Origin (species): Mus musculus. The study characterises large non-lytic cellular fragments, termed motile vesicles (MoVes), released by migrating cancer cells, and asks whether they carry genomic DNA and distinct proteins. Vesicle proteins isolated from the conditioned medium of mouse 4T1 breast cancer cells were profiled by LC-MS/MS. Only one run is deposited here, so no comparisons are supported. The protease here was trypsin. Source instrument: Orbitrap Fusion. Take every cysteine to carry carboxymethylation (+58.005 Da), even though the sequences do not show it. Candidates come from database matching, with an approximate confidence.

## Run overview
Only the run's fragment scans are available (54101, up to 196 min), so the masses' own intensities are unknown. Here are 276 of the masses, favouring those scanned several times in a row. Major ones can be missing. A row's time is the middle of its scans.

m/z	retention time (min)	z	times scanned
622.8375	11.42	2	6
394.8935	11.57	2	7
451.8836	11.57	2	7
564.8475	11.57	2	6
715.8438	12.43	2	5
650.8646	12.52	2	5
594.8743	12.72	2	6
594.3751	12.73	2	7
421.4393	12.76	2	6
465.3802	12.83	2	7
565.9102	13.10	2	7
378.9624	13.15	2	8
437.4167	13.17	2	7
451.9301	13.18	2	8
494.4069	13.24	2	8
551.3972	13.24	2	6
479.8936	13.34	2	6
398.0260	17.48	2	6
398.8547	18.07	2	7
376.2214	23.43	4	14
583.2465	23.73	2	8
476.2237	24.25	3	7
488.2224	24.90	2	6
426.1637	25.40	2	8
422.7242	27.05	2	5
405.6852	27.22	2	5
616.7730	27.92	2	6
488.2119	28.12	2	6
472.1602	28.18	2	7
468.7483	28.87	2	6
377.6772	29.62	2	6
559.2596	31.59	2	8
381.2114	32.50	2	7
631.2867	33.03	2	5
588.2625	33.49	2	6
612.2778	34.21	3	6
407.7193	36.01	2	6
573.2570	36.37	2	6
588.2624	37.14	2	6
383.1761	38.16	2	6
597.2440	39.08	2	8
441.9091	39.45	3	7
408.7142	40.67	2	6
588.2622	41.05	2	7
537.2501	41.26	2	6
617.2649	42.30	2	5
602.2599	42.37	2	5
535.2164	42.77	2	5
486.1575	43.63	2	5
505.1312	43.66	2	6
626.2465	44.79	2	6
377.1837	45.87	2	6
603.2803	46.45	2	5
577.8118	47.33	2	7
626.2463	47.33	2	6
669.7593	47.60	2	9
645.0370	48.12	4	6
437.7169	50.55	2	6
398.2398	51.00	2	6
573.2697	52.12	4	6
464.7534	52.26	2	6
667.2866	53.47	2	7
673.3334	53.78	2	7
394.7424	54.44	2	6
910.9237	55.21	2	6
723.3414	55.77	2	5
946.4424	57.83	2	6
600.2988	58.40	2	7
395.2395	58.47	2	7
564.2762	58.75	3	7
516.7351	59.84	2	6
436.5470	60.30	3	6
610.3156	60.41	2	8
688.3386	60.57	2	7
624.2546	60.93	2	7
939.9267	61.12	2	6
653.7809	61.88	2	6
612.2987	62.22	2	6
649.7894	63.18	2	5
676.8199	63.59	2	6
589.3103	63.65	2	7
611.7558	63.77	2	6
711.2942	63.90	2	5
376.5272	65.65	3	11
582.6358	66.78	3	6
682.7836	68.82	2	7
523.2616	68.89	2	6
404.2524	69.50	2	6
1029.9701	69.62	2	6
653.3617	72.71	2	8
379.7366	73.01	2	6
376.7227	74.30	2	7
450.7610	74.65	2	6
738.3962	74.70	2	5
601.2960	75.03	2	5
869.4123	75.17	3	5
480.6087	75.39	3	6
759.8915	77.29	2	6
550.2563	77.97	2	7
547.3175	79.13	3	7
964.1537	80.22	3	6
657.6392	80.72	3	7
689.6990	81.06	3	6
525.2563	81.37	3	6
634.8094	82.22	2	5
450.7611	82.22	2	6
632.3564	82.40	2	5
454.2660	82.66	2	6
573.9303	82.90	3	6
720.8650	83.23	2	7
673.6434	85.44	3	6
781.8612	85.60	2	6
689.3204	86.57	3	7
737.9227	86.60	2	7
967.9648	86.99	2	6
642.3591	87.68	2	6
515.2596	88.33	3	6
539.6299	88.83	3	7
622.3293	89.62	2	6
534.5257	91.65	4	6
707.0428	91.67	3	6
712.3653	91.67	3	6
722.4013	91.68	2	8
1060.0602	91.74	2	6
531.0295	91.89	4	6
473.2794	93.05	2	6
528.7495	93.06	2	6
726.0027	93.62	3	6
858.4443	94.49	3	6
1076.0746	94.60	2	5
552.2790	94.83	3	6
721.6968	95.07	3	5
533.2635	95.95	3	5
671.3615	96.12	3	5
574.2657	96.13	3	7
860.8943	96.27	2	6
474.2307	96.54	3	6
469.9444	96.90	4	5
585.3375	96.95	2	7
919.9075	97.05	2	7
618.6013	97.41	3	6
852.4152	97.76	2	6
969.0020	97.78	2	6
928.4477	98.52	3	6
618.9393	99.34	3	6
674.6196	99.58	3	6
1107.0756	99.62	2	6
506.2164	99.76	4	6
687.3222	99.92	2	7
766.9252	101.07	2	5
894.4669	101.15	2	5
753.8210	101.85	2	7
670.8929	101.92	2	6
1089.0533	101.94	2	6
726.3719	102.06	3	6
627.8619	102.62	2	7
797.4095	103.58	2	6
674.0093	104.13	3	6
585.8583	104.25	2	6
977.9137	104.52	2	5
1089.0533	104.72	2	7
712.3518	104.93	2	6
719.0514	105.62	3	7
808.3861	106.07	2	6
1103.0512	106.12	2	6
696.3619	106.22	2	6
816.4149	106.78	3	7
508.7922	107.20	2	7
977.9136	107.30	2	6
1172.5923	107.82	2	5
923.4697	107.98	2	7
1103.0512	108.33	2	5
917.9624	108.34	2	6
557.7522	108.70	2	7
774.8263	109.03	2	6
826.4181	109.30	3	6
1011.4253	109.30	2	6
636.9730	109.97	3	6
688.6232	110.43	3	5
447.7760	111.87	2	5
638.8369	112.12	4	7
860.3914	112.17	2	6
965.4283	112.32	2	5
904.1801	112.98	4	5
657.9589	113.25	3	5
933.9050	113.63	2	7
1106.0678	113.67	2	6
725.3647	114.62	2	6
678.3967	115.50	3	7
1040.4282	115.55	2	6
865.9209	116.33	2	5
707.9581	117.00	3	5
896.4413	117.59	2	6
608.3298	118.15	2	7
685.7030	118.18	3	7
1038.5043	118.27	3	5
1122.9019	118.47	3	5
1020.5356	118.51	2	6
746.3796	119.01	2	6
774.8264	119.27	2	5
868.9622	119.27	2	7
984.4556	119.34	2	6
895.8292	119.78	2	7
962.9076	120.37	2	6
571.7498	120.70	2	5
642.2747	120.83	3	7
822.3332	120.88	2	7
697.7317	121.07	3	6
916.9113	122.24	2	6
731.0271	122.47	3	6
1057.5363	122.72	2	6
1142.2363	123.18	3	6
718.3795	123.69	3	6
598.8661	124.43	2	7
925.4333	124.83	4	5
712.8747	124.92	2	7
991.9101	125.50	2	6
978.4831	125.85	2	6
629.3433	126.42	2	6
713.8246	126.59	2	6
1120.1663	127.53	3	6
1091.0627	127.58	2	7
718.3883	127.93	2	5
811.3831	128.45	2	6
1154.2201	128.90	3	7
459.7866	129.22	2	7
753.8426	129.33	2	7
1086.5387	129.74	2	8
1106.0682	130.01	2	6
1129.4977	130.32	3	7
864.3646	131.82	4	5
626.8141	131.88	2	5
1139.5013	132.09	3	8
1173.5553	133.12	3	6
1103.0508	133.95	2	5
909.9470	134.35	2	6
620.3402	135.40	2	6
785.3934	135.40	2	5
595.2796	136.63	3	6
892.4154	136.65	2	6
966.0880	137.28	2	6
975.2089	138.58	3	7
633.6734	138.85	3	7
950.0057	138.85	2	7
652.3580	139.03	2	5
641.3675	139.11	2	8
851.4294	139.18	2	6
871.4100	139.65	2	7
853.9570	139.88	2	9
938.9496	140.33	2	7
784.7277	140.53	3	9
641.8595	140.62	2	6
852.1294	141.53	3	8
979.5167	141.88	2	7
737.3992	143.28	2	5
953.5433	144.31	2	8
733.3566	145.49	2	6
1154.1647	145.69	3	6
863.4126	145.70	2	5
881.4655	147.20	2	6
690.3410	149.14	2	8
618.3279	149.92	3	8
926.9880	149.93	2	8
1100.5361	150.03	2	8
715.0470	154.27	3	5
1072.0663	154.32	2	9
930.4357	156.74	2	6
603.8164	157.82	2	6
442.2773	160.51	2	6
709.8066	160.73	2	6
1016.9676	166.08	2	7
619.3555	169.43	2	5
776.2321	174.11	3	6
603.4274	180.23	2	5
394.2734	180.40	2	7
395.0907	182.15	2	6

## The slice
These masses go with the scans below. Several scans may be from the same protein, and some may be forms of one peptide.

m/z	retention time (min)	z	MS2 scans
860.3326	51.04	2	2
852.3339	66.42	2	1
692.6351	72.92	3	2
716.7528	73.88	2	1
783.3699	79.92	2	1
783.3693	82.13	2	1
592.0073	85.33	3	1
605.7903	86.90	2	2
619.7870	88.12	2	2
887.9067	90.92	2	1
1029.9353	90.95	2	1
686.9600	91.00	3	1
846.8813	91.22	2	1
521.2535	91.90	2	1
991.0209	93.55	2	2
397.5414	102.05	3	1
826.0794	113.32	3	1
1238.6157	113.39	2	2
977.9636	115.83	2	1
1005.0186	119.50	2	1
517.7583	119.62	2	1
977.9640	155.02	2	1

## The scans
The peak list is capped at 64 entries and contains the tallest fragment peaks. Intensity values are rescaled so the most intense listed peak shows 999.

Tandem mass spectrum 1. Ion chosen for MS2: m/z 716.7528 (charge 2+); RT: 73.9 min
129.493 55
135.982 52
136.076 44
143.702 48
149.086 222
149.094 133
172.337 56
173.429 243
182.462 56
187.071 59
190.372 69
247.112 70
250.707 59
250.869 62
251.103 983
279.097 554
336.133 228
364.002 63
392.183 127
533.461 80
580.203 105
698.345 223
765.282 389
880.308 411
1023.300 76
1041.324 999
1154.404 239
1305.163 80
Peptide: DYLCDGQEDCR [very strong]
Source protein: Basement membrane-specific heparan sulfate proteoglycan core protein (Hspg2, Q05793)
Ion assignments:
136.076 → immonium Y
251.103 → a(2)
279.097 → b(2)
336.133 → y(2)
392.183 → b(3)
580.203 → y(4)
765.282 → y(6)
880.308 → y(7)
1041.324 → y(8)
1154.404 → y(9)

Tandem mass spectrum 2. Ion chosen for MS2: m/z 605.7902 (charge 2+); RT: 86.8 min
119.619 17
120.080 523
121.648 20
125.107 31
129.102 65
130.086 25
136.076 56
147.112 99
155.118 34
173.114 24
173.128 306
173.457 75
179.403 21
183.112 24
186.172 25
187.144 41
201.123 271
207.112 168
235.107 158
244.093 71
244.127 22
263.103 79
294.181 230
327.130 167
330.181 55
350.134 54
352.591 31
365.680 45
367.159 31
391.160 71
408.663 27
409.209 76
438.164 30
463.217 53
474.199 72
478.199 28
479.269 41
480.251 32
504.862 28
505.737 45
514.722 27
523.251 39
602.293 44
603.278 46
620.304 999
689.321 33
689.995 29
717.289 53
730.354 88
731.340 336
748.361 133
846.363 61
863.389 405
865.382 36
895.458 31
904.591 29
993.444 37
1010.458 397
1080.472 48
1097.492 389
Peptide: LSFDQPNDFK [very strong]
Source protein: Basement membrane-specific heparan sulfate proteoglycan core protein (Hspg2, Q05793)
Ion assignments:
120.080 → immonium F
129.102 → y(1)-H2O
130.086 → y(1)-NH3
147.112 → y(1)
173.128 → a(2)
183.112 → b(2)-H2O
201.123 → b(2)
207.112 → int(SF-CO)
235.107 → int(SF)
244.093 → int(DQ)
263.103 → int(FD)
294.181 → y(2)
327.130 → int(PND)
330.181 → b(3)-H2O
350.134 → int(SFD)
365.680 → y(6)-H2O^2+
391.160 → int(FDQ)
409.209 → y(3)
463.217 → b(4)
474.199 → int(PNDF)
505.737 → y(8)^2+
523.251 → y(4)
602.293 → y(5)-H2O
603.278 → y(5)-NH3
620.304 → y(5)
730.354 → y(6)-H2O
731.340 → y(6)-NH3
748.361 → y(6)
846.363 → y(7)-NH3
863.389 → y(7)
1010.458 → y(8)
1080.472 → y(9)-NH3
1097.492 → y(9)

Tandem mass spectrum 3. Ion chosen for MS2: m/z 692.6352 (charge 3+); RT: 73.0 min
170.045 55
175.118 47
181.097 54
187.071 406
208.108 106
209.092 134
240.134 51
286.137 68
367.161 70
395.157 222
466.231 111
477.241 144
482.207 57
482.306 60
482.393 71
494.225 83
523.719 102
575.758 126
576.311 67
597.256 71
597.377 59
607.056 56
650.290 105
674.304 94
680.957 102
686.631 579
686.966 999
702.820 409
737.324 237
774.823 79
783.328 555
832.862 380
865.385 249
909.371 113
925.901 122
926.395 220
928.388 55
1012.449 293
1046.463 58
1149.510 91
Peptide: QPGEVCGPTHFQCVSTNR [very strong]
Source protein: Basement membrane-specific heparan sulfate proteoglycan core protein (Hspg2, Q05793)
Ion assignments:
175.118 → y(1)
187.071 → int(GE)
208.108 → b(2)-H2O
209.092 → b(2)-NH3
286.137 → int(GEV)
395.157 → b(4)-NH3
477.241 → y(4)
494.225 → b(5)-NH3
523.719 → b(10)-H2O^2+
576.311 → y(5)
597.256 → b(11)-H2O^2+
674.304 → y(11)^2+
686.631 → precursor-H2O^3+
686.966 → precursor-NH3^3+
702.820 → y(12)^2+
737.324 → y(6)
783.328 → y(13)^2+
832.862 → y(14)^2+
865.385 → y(7)
909.371 → b(9)-H2O
925.901 → y(16)^2+
926.395 → y(16)^2+ isotope
1012.449 → y(8)
1149.510 → y(9)

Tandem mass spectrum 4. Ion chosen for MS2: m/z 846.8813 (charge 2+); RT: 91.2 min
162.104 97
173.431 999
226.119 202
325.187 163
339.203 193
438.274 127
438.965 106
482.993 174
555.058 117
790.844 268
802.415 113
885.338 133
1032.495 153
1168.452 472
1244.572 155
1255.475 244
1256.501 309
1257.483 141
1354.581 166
Peptide: LPQVSPADS[Formyl]GDYVCR [very weak]
Source protein: a variant or close relative of Basement membrane-specific heparan sulfate proteoglycan core protein (Hspg2, Q05793), if the peptide is right
Ion assignments:
325.187 → int(PQV)
339.203 → b(3)
438.274 → b(4)
885.338 → y(7)
1168.452 → y(10)
1255.475 → y(11)
1354.581 → y(12)

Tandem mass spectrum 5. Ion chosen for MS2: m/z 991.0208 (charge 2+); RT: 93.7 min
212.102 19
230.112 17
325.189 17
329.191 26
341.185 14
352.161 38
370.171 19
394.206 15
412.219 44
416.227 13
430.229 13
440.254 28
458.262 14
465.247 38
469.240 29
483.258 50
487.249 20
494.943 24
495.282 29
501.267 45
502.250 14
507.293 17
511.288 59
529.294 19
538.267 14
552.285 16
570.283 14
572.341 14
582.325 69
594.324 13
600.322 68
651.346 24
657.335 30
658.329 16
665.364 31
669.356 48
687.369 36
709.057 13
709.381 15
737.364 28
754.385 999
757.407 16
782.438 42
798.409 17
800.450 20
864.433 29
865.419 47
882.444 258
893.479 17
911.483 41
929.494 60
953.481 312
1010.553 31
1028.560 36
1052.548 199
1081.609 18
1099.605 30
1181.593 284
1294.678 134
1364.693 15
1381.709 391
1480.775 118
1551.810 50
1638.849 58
Peptide: AASISAVSLEVAQPGPSSGPR [very strong]
Source protein: a variant or close relative of Basement membrane-specific heparan sulfate proteoglycan core protein (Hspg2, Q05793)
Ion assignments:
212.102 → b(3)-H2O
230.112 → b(3)
325.189 → b(4)-H2O
329.191 → y(3)
412.219 → b(5)-H2O
416.227 → y(4)
430.229 → b(5)
483.258 → b(6)-H2O
501.267 → b(6)
582.325 → b(7)-H2O
657.335 → y(7)
669.356 → b(8)-H2O
687.369 → b(8)
737.364 → y(8)-NH3
754.385 → y(8)
782.438 → b(9)-H2O
800.450 → b(9)
864.433 → y(9)-H2O
865.419 → y(9)-NH3
882.444 → y(9)
911.483 → b(10)-H2O
929.494 → b(10)
953.481 → y(10)
1010.553 → b(11)-H2O
1028.560 → b(11)
1052.548 → y(11)
1099.605 → b(12)
1181.593 → y(12)
1294.678 → y(13)
1364.693 → b(15)-NH3
1480.775 → y(15)
1551.810 → y(16)
1638.849 → y(17)

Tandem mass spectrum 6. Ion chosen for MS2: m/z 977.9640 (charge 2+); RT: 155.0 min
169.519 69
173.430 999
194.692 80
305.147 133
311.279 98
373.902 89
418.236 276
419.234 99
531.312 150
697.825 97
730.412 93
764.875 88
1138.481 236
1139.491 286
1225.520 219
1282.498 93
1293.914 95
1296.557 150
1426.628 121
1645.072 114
Peptide: [Formyl]-LYILQASPADAGEYVCR [weak]
Source protein: a variant or close relative of Basement membrane-specific heparan sulfate proteoglycan core protein (Hspg2, Q05793), if the peptide is right
Ion assignments:
305.147 → b(2)
418.236 → b(3)
531.312 → b(4)
730.412 → b(6)
1138.481 → y(10)
1139.491 → y(10) isotope
1225.520 → y(11)
1296.557 → y(12)

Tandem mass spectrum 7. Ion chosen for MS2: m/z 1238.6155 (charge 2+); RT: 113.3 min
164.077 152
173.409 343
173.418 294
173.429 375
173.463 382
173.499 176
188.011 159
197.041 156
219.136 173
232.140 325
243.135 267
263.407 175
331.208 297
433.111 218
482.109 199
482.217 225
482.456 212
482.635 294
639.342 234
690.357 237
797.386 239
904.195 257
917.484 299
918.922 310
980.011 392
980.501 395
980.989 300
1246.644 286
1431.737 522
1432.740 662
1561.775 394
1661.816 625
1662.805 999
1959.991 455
Peptide: IETSSPTVTEGQTLDLNCVVVGR [strong]
Source protein: a variant or close relative of Basement membrane-specific heparan sulfate proteoglycan core protein (Hspg2, Q05793)
Ion assignments:
232.140 → y(2)
243.135 → b(2)
331.208 → y(3)
690.357 → y(6)
917.484 → y(8)
1246.644 → y(11)
1431.737 → y(13)
1432.740 → y(13) isotope
1661.816 → y(15)
1662.805 → y(15) isotope

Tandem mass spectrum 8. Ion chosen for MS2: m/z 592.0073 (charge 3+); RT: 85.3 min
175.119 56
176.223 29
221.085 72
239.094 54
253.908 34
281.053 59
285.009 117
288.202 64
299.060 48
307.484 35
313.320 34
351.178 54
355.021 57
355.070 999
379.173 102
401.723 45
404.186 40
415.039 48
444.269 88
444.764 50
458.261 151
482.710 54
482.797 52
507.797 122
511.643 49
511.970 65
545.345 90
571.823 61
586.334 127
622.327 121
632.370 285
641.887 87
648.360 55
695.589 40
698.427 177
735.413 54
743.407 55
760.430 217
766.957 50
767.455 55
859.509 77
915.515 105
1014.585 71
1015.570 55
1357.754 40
Peptide: [Formyl]-VGGHLRPGIVQSGSIIR [strong]
Source protein: a variant or close relative of Basement membrane-specific heparan sulfate proteoglycan core protein (Hspg2, Q05793)
Ion assignments:
175.119 → y(1)
288.202 → y(2)
351.178 → a(4)
379.173 → b(4)
401.723 → b(8)^2+
458.261 → b(9)^2+
507.797 → b(10)^2+
511.643 → y(14)^3+
545.345 → y(5)
571.823 → b(11)^2+
586.334 → precursor-NH3^3+
632.370 → y(6)
641.887 → y(12)^2+
648.360 → b(6)
698.427 → y(13)^2+
743.407 → y(7)-NH3
760.430 → y(7)
766.957 → y(14)^2+
767.455 → y(14)^2+ isotope
859.509 → y(8)
915.515 → b(9)
1014.585 → b(10)

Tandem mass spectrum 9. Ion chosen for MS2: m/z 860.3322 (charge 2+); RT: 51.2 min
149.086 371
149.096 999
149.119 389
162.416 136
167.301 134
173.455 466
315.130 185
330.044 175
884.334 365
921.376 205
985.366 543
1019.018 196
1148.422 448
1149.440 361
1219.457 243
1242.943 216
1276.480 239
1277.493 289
Peptide: EADQGAYTCEAM[Oxidation]NSR [strong]
Source protein: Basement membrane-specific heparan sulfate proteoglycan core protein (Hspg2, Q05793)
Ion assignments:
985.366 → y(8)
1148.422 → y(9)
1219.457 → y(10)
1276.480 → y(11)
1277.493 → y(11) isotope

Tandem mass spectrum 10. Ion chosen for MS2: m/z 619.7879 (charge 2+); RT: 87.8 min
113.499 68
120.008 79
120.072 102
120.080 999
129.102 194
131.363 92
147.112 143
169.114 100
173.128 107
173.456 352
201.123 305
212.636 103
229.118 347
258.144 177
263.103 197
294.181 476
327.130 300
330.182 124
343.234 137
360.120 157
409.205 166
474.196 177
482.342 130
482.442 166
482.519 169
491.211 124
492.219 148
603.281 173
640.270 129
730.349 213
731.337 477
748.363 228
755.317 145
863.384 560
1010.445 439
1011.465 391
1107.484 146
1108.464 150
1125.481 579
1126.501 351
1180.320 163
Compared with scan 2, the neutral mass is about 28.00 Da heavier. Shared peaks include scan 2's y(1), y(2), y(3), y(6), y(7) and y(8). Moved by the same mass: that scan's b(2) to 229.118, b(4) to 491.211, y(9) to 1125.481.
Peptide: LS[Formyl]FDQPNDFK [strong]
Source protein: Basement membrane-specific heparan sulfate proteoglycan core protein (Hspg2, Q05793)
Ion assignments:
120.080 → immonium F
129.102 → y(1)-H2O
147.112 → y(1)
201.123 → a(2)
229.118 → b(2)
263.103 → int(S[Formyl]F)
294.181 → y(2)
327.130 → int(PND)
409.205 → y(3)
474.196 → int(PNDF)
491.211 → b(4)
603.281 → y(5)-NH3
730.349 → y(6)-H2O
731.337 → y(6)-NH3
748.363 → y(6)
863.384 → y(7)
1010.445 → y(8)
1107.484 → y(9)-H2O
1108.464 → y(9)-NH3
1125.481 → y(9)

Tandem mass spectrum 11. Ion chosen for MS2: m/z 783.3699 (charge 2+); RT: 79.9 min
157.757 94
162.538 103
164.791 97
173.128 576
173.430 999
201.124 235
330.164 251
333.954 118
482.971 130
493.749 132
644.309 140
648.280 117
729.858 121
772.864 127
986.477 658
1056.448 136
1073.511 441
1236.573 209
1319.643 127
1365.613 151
Peptide: SIEYSPQLEDAS[Formyl]AK [very weak]
Source protein: Basement membrane-specific heparan sulfate proteoglycan core protein (Hspg2, Q05793), if the peptide is right
Ion assignments:
173.128 → a(2)
201.124 → b(2)
330.164 → b(3)
493.749 → y(9)^2+
648.280 → y(6)
986.477 → y(9)
1073.511 → y(10)
1236.573 → y(11)
1365.613 → y(12)

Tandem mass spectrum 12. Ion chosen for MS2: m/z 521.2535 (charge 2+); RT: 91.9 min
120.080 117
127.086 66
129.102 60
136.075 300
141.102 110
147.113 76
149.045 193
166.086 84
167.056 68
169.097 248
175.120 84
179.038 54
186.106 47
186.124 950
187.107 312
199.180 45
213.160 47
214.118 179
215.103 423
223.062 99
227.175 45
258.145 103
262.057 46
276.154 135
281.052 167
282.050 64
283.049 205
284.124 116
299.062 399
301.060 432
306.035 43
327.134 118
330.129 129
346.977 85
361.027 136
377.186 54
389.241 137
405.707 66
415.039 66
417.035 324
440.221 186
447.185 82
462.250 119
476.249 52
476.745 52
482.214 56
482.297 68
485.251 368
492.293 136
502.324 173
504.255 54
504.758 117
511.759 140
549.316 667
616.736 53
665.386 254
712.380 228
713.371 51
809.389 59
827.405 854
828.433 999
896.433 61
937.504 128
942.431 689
Peptide: VDS[Formyl]YGGFLR [strong]
Source protein: Basement membrane-specific heparan sulfate proteoglycan core protein (Hspg2, Q05793)
Ion assignments:
120.080 → immonium F
136.075 → immonium Y
175.120 → y(1)
187.107 → a(2)
215.103 → b(2)
330.129 → b(3)
492.293 → y(4)
549.316 → y(5)
712.380 → y(6)
809.389 → y(7)-H2O
827.405 → y(7)
942.431 → y(8)

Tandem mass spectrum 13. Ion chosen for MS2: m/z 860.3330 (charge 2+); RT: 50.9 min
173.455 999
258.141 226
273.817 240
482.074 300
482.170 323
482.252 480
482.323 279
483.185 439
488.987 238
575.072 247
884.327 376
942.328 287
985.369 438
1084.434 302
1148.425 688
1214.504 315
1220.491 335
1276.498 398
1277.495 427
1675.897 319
The same precursor as scan 9 and at about the same time. The peaks in common include that scan's y(8), y(9) and y(11).
Peptide: EADQGAYTCEAM[Oxidation]NSR [strong]
Source protein: Basement membrane-specific heparan sulfate proteoglycan core protein (Hspg2, Q05793)
Ion assignments:
483.185 → b(5)-H2O
884.327 → y(7)
985.369 → y(8)
1084.434 → y(9)-CH4SO
1148.425 → y(9)
1276.498 → y(11)
1277.495 → y(11) isotope

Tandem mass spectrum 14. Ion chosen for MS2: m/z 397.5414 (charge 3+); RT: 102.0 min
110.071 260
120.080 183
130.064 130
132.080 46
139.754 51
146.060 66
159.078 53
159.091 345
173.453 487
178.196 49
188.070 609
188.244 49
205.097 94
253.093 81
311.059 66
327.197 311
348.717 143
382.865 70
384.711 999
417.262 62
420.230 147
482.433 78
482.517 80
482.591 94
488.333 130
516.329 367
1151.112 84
Peptide: RFLVHDAFW [very strong]
Source protein: Basement membrane-specific heparan sulfate proteoglycan core protein (Hspg2, Q05793)
Ion assignments:
110.071 → immonium H
120.080 → immonium F
159.091 → immonium W
205.097 → y(1)
253.093 → int(HD)
327.197 → b(5)^2+
384.711 → b(6)^2+
417.262 → b(3)
420.230 → b(7)^2+
488.333 → a(4)
516.329 → b(4)

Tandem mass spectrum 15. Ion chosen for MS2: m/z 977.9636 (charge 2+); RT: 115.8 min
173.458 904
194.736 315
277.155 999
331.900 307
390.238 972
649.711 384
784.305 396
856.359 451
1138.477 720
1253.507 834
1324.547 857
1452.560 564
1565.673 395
Peptide: LYILQAS[Formyl]PADAGEYVCR [weak]
Source protein: a variant or close relative of Basement membrane-specific heparan sulfate proteoglycan core protein (Hspg2, Q05793), if the peptide is right
Ion assignments:
277.155 → b(2)
390.238 → b(3)
1138.477 → y(10)
1253.507 → y(11)
1324.547 → y(12)
1565.673 → y(14)

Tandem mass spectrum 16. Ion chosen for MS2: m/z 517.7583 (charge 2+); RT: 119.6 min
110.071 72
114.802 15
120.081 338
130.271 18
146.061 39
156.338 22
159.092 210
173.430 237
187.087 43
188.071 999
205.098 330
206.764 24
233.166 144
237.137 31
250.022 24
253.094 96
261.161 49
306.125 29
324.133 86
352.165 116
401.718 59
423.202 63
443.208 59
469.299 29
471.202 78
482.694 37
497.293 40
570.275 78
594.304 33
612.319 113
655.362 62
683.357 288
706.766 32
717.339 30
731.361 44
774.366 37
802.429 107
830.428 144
Peptide: FLVHDAFW [very strong]
Source protein: Basement membrane-specific heparan sulfate proteoglycan core protein (Hspg2, Q05793)
Ion assignments:
110.071 → immonium H
120.081 → immonium F
159.092 → immonium W
187.087 → y(1)-H2O
205.098 → y(1)
233.166 → a(2)
237.137 → int(VH)
253.094 → int(HD)
261.161 → b(2)
324.133 → int(HDA)
352.165 → y(2)
423.202 → y(3)
469.299 → a(4)
471.202 → int(HDAF)
497.293 → b(4)
594.304 → b(5)-H2O
612.319 → b(5)
655.362 → a(6)
683.357 → b(6)
774.366 → y(6)
802.429 → a(7)
830.428 → b(7)

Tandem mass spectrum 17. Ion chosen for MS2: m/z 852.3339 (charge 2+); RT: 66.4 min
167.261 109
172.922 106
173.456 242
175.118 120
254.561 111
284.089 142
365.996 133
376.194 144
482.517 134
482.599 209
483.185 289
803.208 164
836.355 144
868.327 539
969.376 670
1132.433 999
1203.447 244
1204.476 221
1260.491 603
Compared with scan 9, the neutral mass is about 16.00 Da lighter. Moved by the same mass: scan 9's y(8) to 969.376, y(9) to 1132.433, y(11) to 1260.491.
Peptide: EADQGAYTCEAMNSR [strong]
Source protein: Basement membrane-specific heparan sulfate proteoglycan core protein (Hspg2, Q05793)
Ion assignments:
175.118 → y(1)
376.194 → y(3)
483.185 → b(5)-H2O
836.355 → b(8)
868.327 → y(7)
969.376 → y(8)
1132.433 → y(9)
1260.491 → y(11)

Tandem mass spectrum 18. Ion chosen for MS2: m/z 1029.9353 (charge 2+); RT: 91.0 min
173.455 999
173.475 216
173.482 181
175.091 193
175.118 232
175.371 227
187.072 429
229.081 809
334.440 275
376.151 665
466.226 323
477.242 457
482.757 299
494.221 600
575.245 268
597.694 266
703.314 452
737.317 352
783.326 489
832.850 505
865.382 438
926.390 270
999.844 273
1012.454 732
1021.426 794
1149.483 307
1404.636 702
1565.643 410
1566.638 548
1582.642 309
Relative to scan 3, this peptide measures about 17.03 Da lighter. Recurring here: that scan's y(1), y(4), y(6), y(7), y(8), y(13)^2+ and y(14)^2+.
Peptide: [Gln->pyro-Glu]-QPGEVCGPTHFQCVSTNR [strong]
Source protein: Basement membrane-specific heparan sulfate proteoglycan core protein (Hspg2, Q05793)
Ion assignments:
175.118 → y(1)
187.072 → int(GE)
466.226 → a(5)
477.242 → y(4)
494.221 → b(5)
737.317 → y(6)
783.326 → y(13)^2+
832.850 → y(14)^2+
865.382 → y(7)
1012.454 → y(8)
1021.426 → precursor-NH3^2+
1404.636 → y(12)
1565.643 → y(13)
1566.638 → y(13) isotope
1582.642 → b(14)

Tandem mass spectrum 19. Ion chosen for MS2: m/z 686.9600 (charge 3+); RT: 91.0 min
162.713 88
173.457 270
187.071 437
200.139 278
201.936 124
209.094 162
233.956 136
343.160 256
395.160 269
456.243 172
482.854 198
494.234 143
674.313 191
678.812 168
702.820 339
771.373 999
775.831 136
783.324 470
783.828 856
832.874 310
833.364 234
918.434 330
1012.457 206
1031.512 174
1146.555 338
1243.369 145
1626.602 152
Against scan 3, this peptide measures about 17.03 Da lighter. Shared peaks include that scan's y(8), y(11)^2+, y(12)^2+, y(13)^2+ and y(14)^2+.
Peptide: [Gln->pyro-Glu]-QPGEVCGPTHFQCVSTNR [strong]
Source protein: Basement membrane-specific heparan sulfate proteoglycan core protein (Hspg2, Q05793)
Ion assignments:
209.094 → b(2)
395.160 → b(4)
494.234 → b(5)
674.313 → y(11)^2+
702.820 → y(12)^2+
783.324 → y(13)^2+
783.828 → y(13)^2+ isotope
832.874 → y(14)^2+
1012.457 → y(8)

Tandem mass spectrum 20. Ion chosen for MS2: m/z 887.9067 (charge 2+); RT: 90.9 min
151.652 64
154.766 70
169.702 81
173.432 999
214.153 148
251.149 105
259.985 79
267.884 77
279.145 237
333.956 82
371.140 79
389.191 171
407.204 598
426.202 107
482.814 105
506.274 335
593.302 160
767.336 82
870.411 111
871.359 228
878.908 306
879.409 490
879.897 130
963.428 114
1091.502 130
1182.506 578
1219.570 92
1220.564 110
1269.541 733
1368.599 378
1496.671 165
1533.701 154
Peptide: [Formyl]-LHQVSPVDSGEYVCR [very weak]
Source protein: a variant or close relative of Basement membrane-specific heparan sulfate proteoglycan core protein (Hspg2, Q05793), if the peptide is right
Ion assignments:
251.149 → a(2)
279.145 → b(2)
389.191 → b(3)-H2O
407.204 → b(3)
506.274 → b(4)
593.302 → b(5)
871.359 → y(7)
878.908 → precursor-H2O^2+
879.409 → precursor-H2O^2+ isotope
1182.506 → y(10)
1269.541 → y(11)
1368.599 → y(12)
1496.671 → y(13)

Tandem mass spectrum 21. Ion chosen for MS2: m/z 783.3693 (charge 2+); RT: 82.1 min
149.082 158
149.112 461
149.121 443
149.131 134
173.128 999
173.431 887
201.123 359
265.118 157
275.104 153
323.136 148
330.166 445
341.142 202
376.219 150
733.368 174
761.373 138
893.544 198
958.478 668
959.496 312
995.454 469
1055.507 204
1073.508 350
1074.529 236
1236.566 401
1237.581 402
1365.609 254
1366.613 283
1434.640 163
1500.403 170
Peptide: SIEYS[Formyl]PQLEDASAK [weak]
Source protein: Basement membrane-specific heparan sulfate proteoglycan core protein (Hspg2, Q05793), if the peptide is right
Ion assignments:
173.128 → a(2)
201.123 → b(2)
323.136 → int(S[Formyl]PQ-H2O)
330.166 → b(3)
341.142 → int(S[Formyl]PQ)
376.219 → y(4)
733.368 → y(7)
958.478 → y(9)
1055.507 → y(10)-H2O
1073.508 → y(10)
1236.566 → y(11)
1365.609 → y(12)
1366.613 → y(12) isotope

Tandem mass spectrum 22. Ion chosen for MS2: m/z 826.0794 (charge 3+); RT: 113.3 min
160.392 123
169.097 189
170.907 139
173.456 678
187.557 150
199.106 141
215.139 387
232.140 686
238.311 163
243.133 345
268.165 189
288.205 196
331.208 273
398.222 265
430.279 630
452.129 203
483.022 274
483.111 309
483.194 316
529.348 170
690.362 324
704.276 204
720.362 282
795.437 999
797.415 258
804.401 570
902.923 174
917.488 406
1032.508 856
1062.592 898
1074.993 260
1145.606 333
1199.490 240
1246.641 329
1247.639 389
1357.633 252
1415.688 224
The same neutral mass as scan 7, in a different charge state and at about the same time. The peaks in common include that scan's b(2), y(2), y(3), y(6), y(8) and y(11).
Peptide: IETSSPTVTEGQTLDLNCVVVGR [very strong]
Source protein: a variant or close relative of Basement membrane-specific heparan sulfate proteoglycan core protein (Hspg2, Q05793)
Ion assignments:
199.106 → int(PT)
215.139 → a(2)
232.140 → y(2)
243.133 → b(2)
331.208 → y(3)
430.279 → y(4)
529.348 → y(5)
690.362 → y(6)
797.415 → b(8)-H2O
804.401 → y(7)
917.488 → y(8)
1032.508 → y(9)
1145.606 → y(10)
1246.641 → y(11)
1247.639 → y(11) isotope

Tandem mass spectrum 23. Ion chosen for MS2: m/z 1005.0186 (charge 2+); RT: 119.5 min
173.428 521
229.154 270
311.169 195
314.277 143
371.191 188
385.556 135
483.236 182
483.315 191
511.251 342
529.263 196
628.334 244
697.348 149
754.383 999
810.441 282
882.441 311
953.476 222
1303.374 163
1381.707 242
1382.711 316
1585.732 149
Peptide: [Formyl]-AASISAVSLEVAQPGPSSGPR [very weak]; AAS[Formyl]ISAVSLEVAQPGPSSGPR [very weak]
Source protein: a variant or close relative of Basement membrane-specific heparan sulfate proteoglycan core protein (Hspg2, Q05793), if the peptide is right
Ion assignments (best match):
371.191 → b(4)
511.251 → b(6)-H2O
529.263 → b(6)
628.334 → b(7)
697.348 → b(8)-H2O
754.383 → y(8)
810.441 → b(9)-H2O
882.441 → y(9)
953.476 → y(10)
1381.707 → y(14)
1382.711 → y(14) isotope

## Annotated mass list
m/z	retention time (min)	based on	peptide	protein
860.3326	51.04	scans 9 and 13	EADQGAYTCEAM[Oxidation]NSR	Hspg2
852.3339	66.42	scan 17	EADQGAYTCEAMNSR	Hspg2
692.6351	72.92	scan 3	QPGEVCGPTHFQCVSTNR	Hspg2
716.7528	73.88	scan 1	DYLCDGQEDCR	Hspg2
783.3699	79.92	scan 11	SIEYSPQLEDAS[Formyl]AK (only a guess)	Hspg2, if the peptide is right
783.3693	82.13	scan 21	SIEYS[Formyl]PQLEDASAK (only a guess)	Hspg2, if the peptide is right
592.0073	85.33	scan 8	[Formyl]-VGGHLRPGIVQSGSIIR	a variant or close relative of Hspg2
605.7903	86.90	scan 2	LSFDQPNDFK	Hspg2
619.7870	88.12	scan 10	LS[Formyl]FDQPNDFK	Hspg2
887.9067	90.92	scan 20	[Formyl]-LHQVSPVDSGEYVCR (only a guess)	a variant or close relative of Hspg2, if the peptide is right
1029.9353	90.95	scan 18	[Gln->pyro-Glu]-QPGEVCGPTHFQCVSTNR	Hspg2
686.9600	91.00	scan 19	[Gln->pyro-Glu]-QPGEVCGPTHFQCVSTNR	Hspg2
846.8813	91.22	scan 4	LPQVSPADS[Formyl]GDYVCR (only a guess)	a variant or close relative of Hspg2, if the peptide is right
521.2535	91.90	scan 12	VDS[Formyl]YGGFLR	Hspg2
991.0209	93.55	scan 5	AASISAVSLEVAQPGPSSGPR	a variant or close relative of Hspg2
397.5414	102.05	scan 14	RFLVHDAFW	Hspg2
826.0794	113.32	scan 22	IETSSPTVTEGQTLDLNCVVVGR	a variant or close relative of Hspg2
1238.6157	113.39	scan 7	IETSSPTVTEGQTLDLNCVVVGR	a variant or close relative of Hspg2
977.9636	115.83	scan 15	LYILQAS[Formyl]PADAGEYVCR (only a guess)	a variant or close relative of Hspg2, if the peptide is right
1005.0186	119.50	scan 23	[Formyl]-AASISAVSLEVAQPGPSSGPR (only a guess)	a variant or close relative of Hspg2, if the peptide is right
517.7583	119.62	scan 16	FLVHDAFW	Hspg2
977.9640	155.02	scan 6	[Formyl]-LYILQASPADAGEYVCR (only a guess)	a variant or close relative of Hspg2, if the peptide is right

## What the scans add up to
- Scans 1, 2, 3, 5, 7, 8, 9, 10, 12, 13, 14, 16, 17, 18, 19 and 22: 10 peptides of Basement membrane-specific heparan sulfate proteoglycan core protein (Hspg2, Q05793) or of its close relatives. Scans 4, 6, 11, 15, 20, 21 and 23 may belong here too.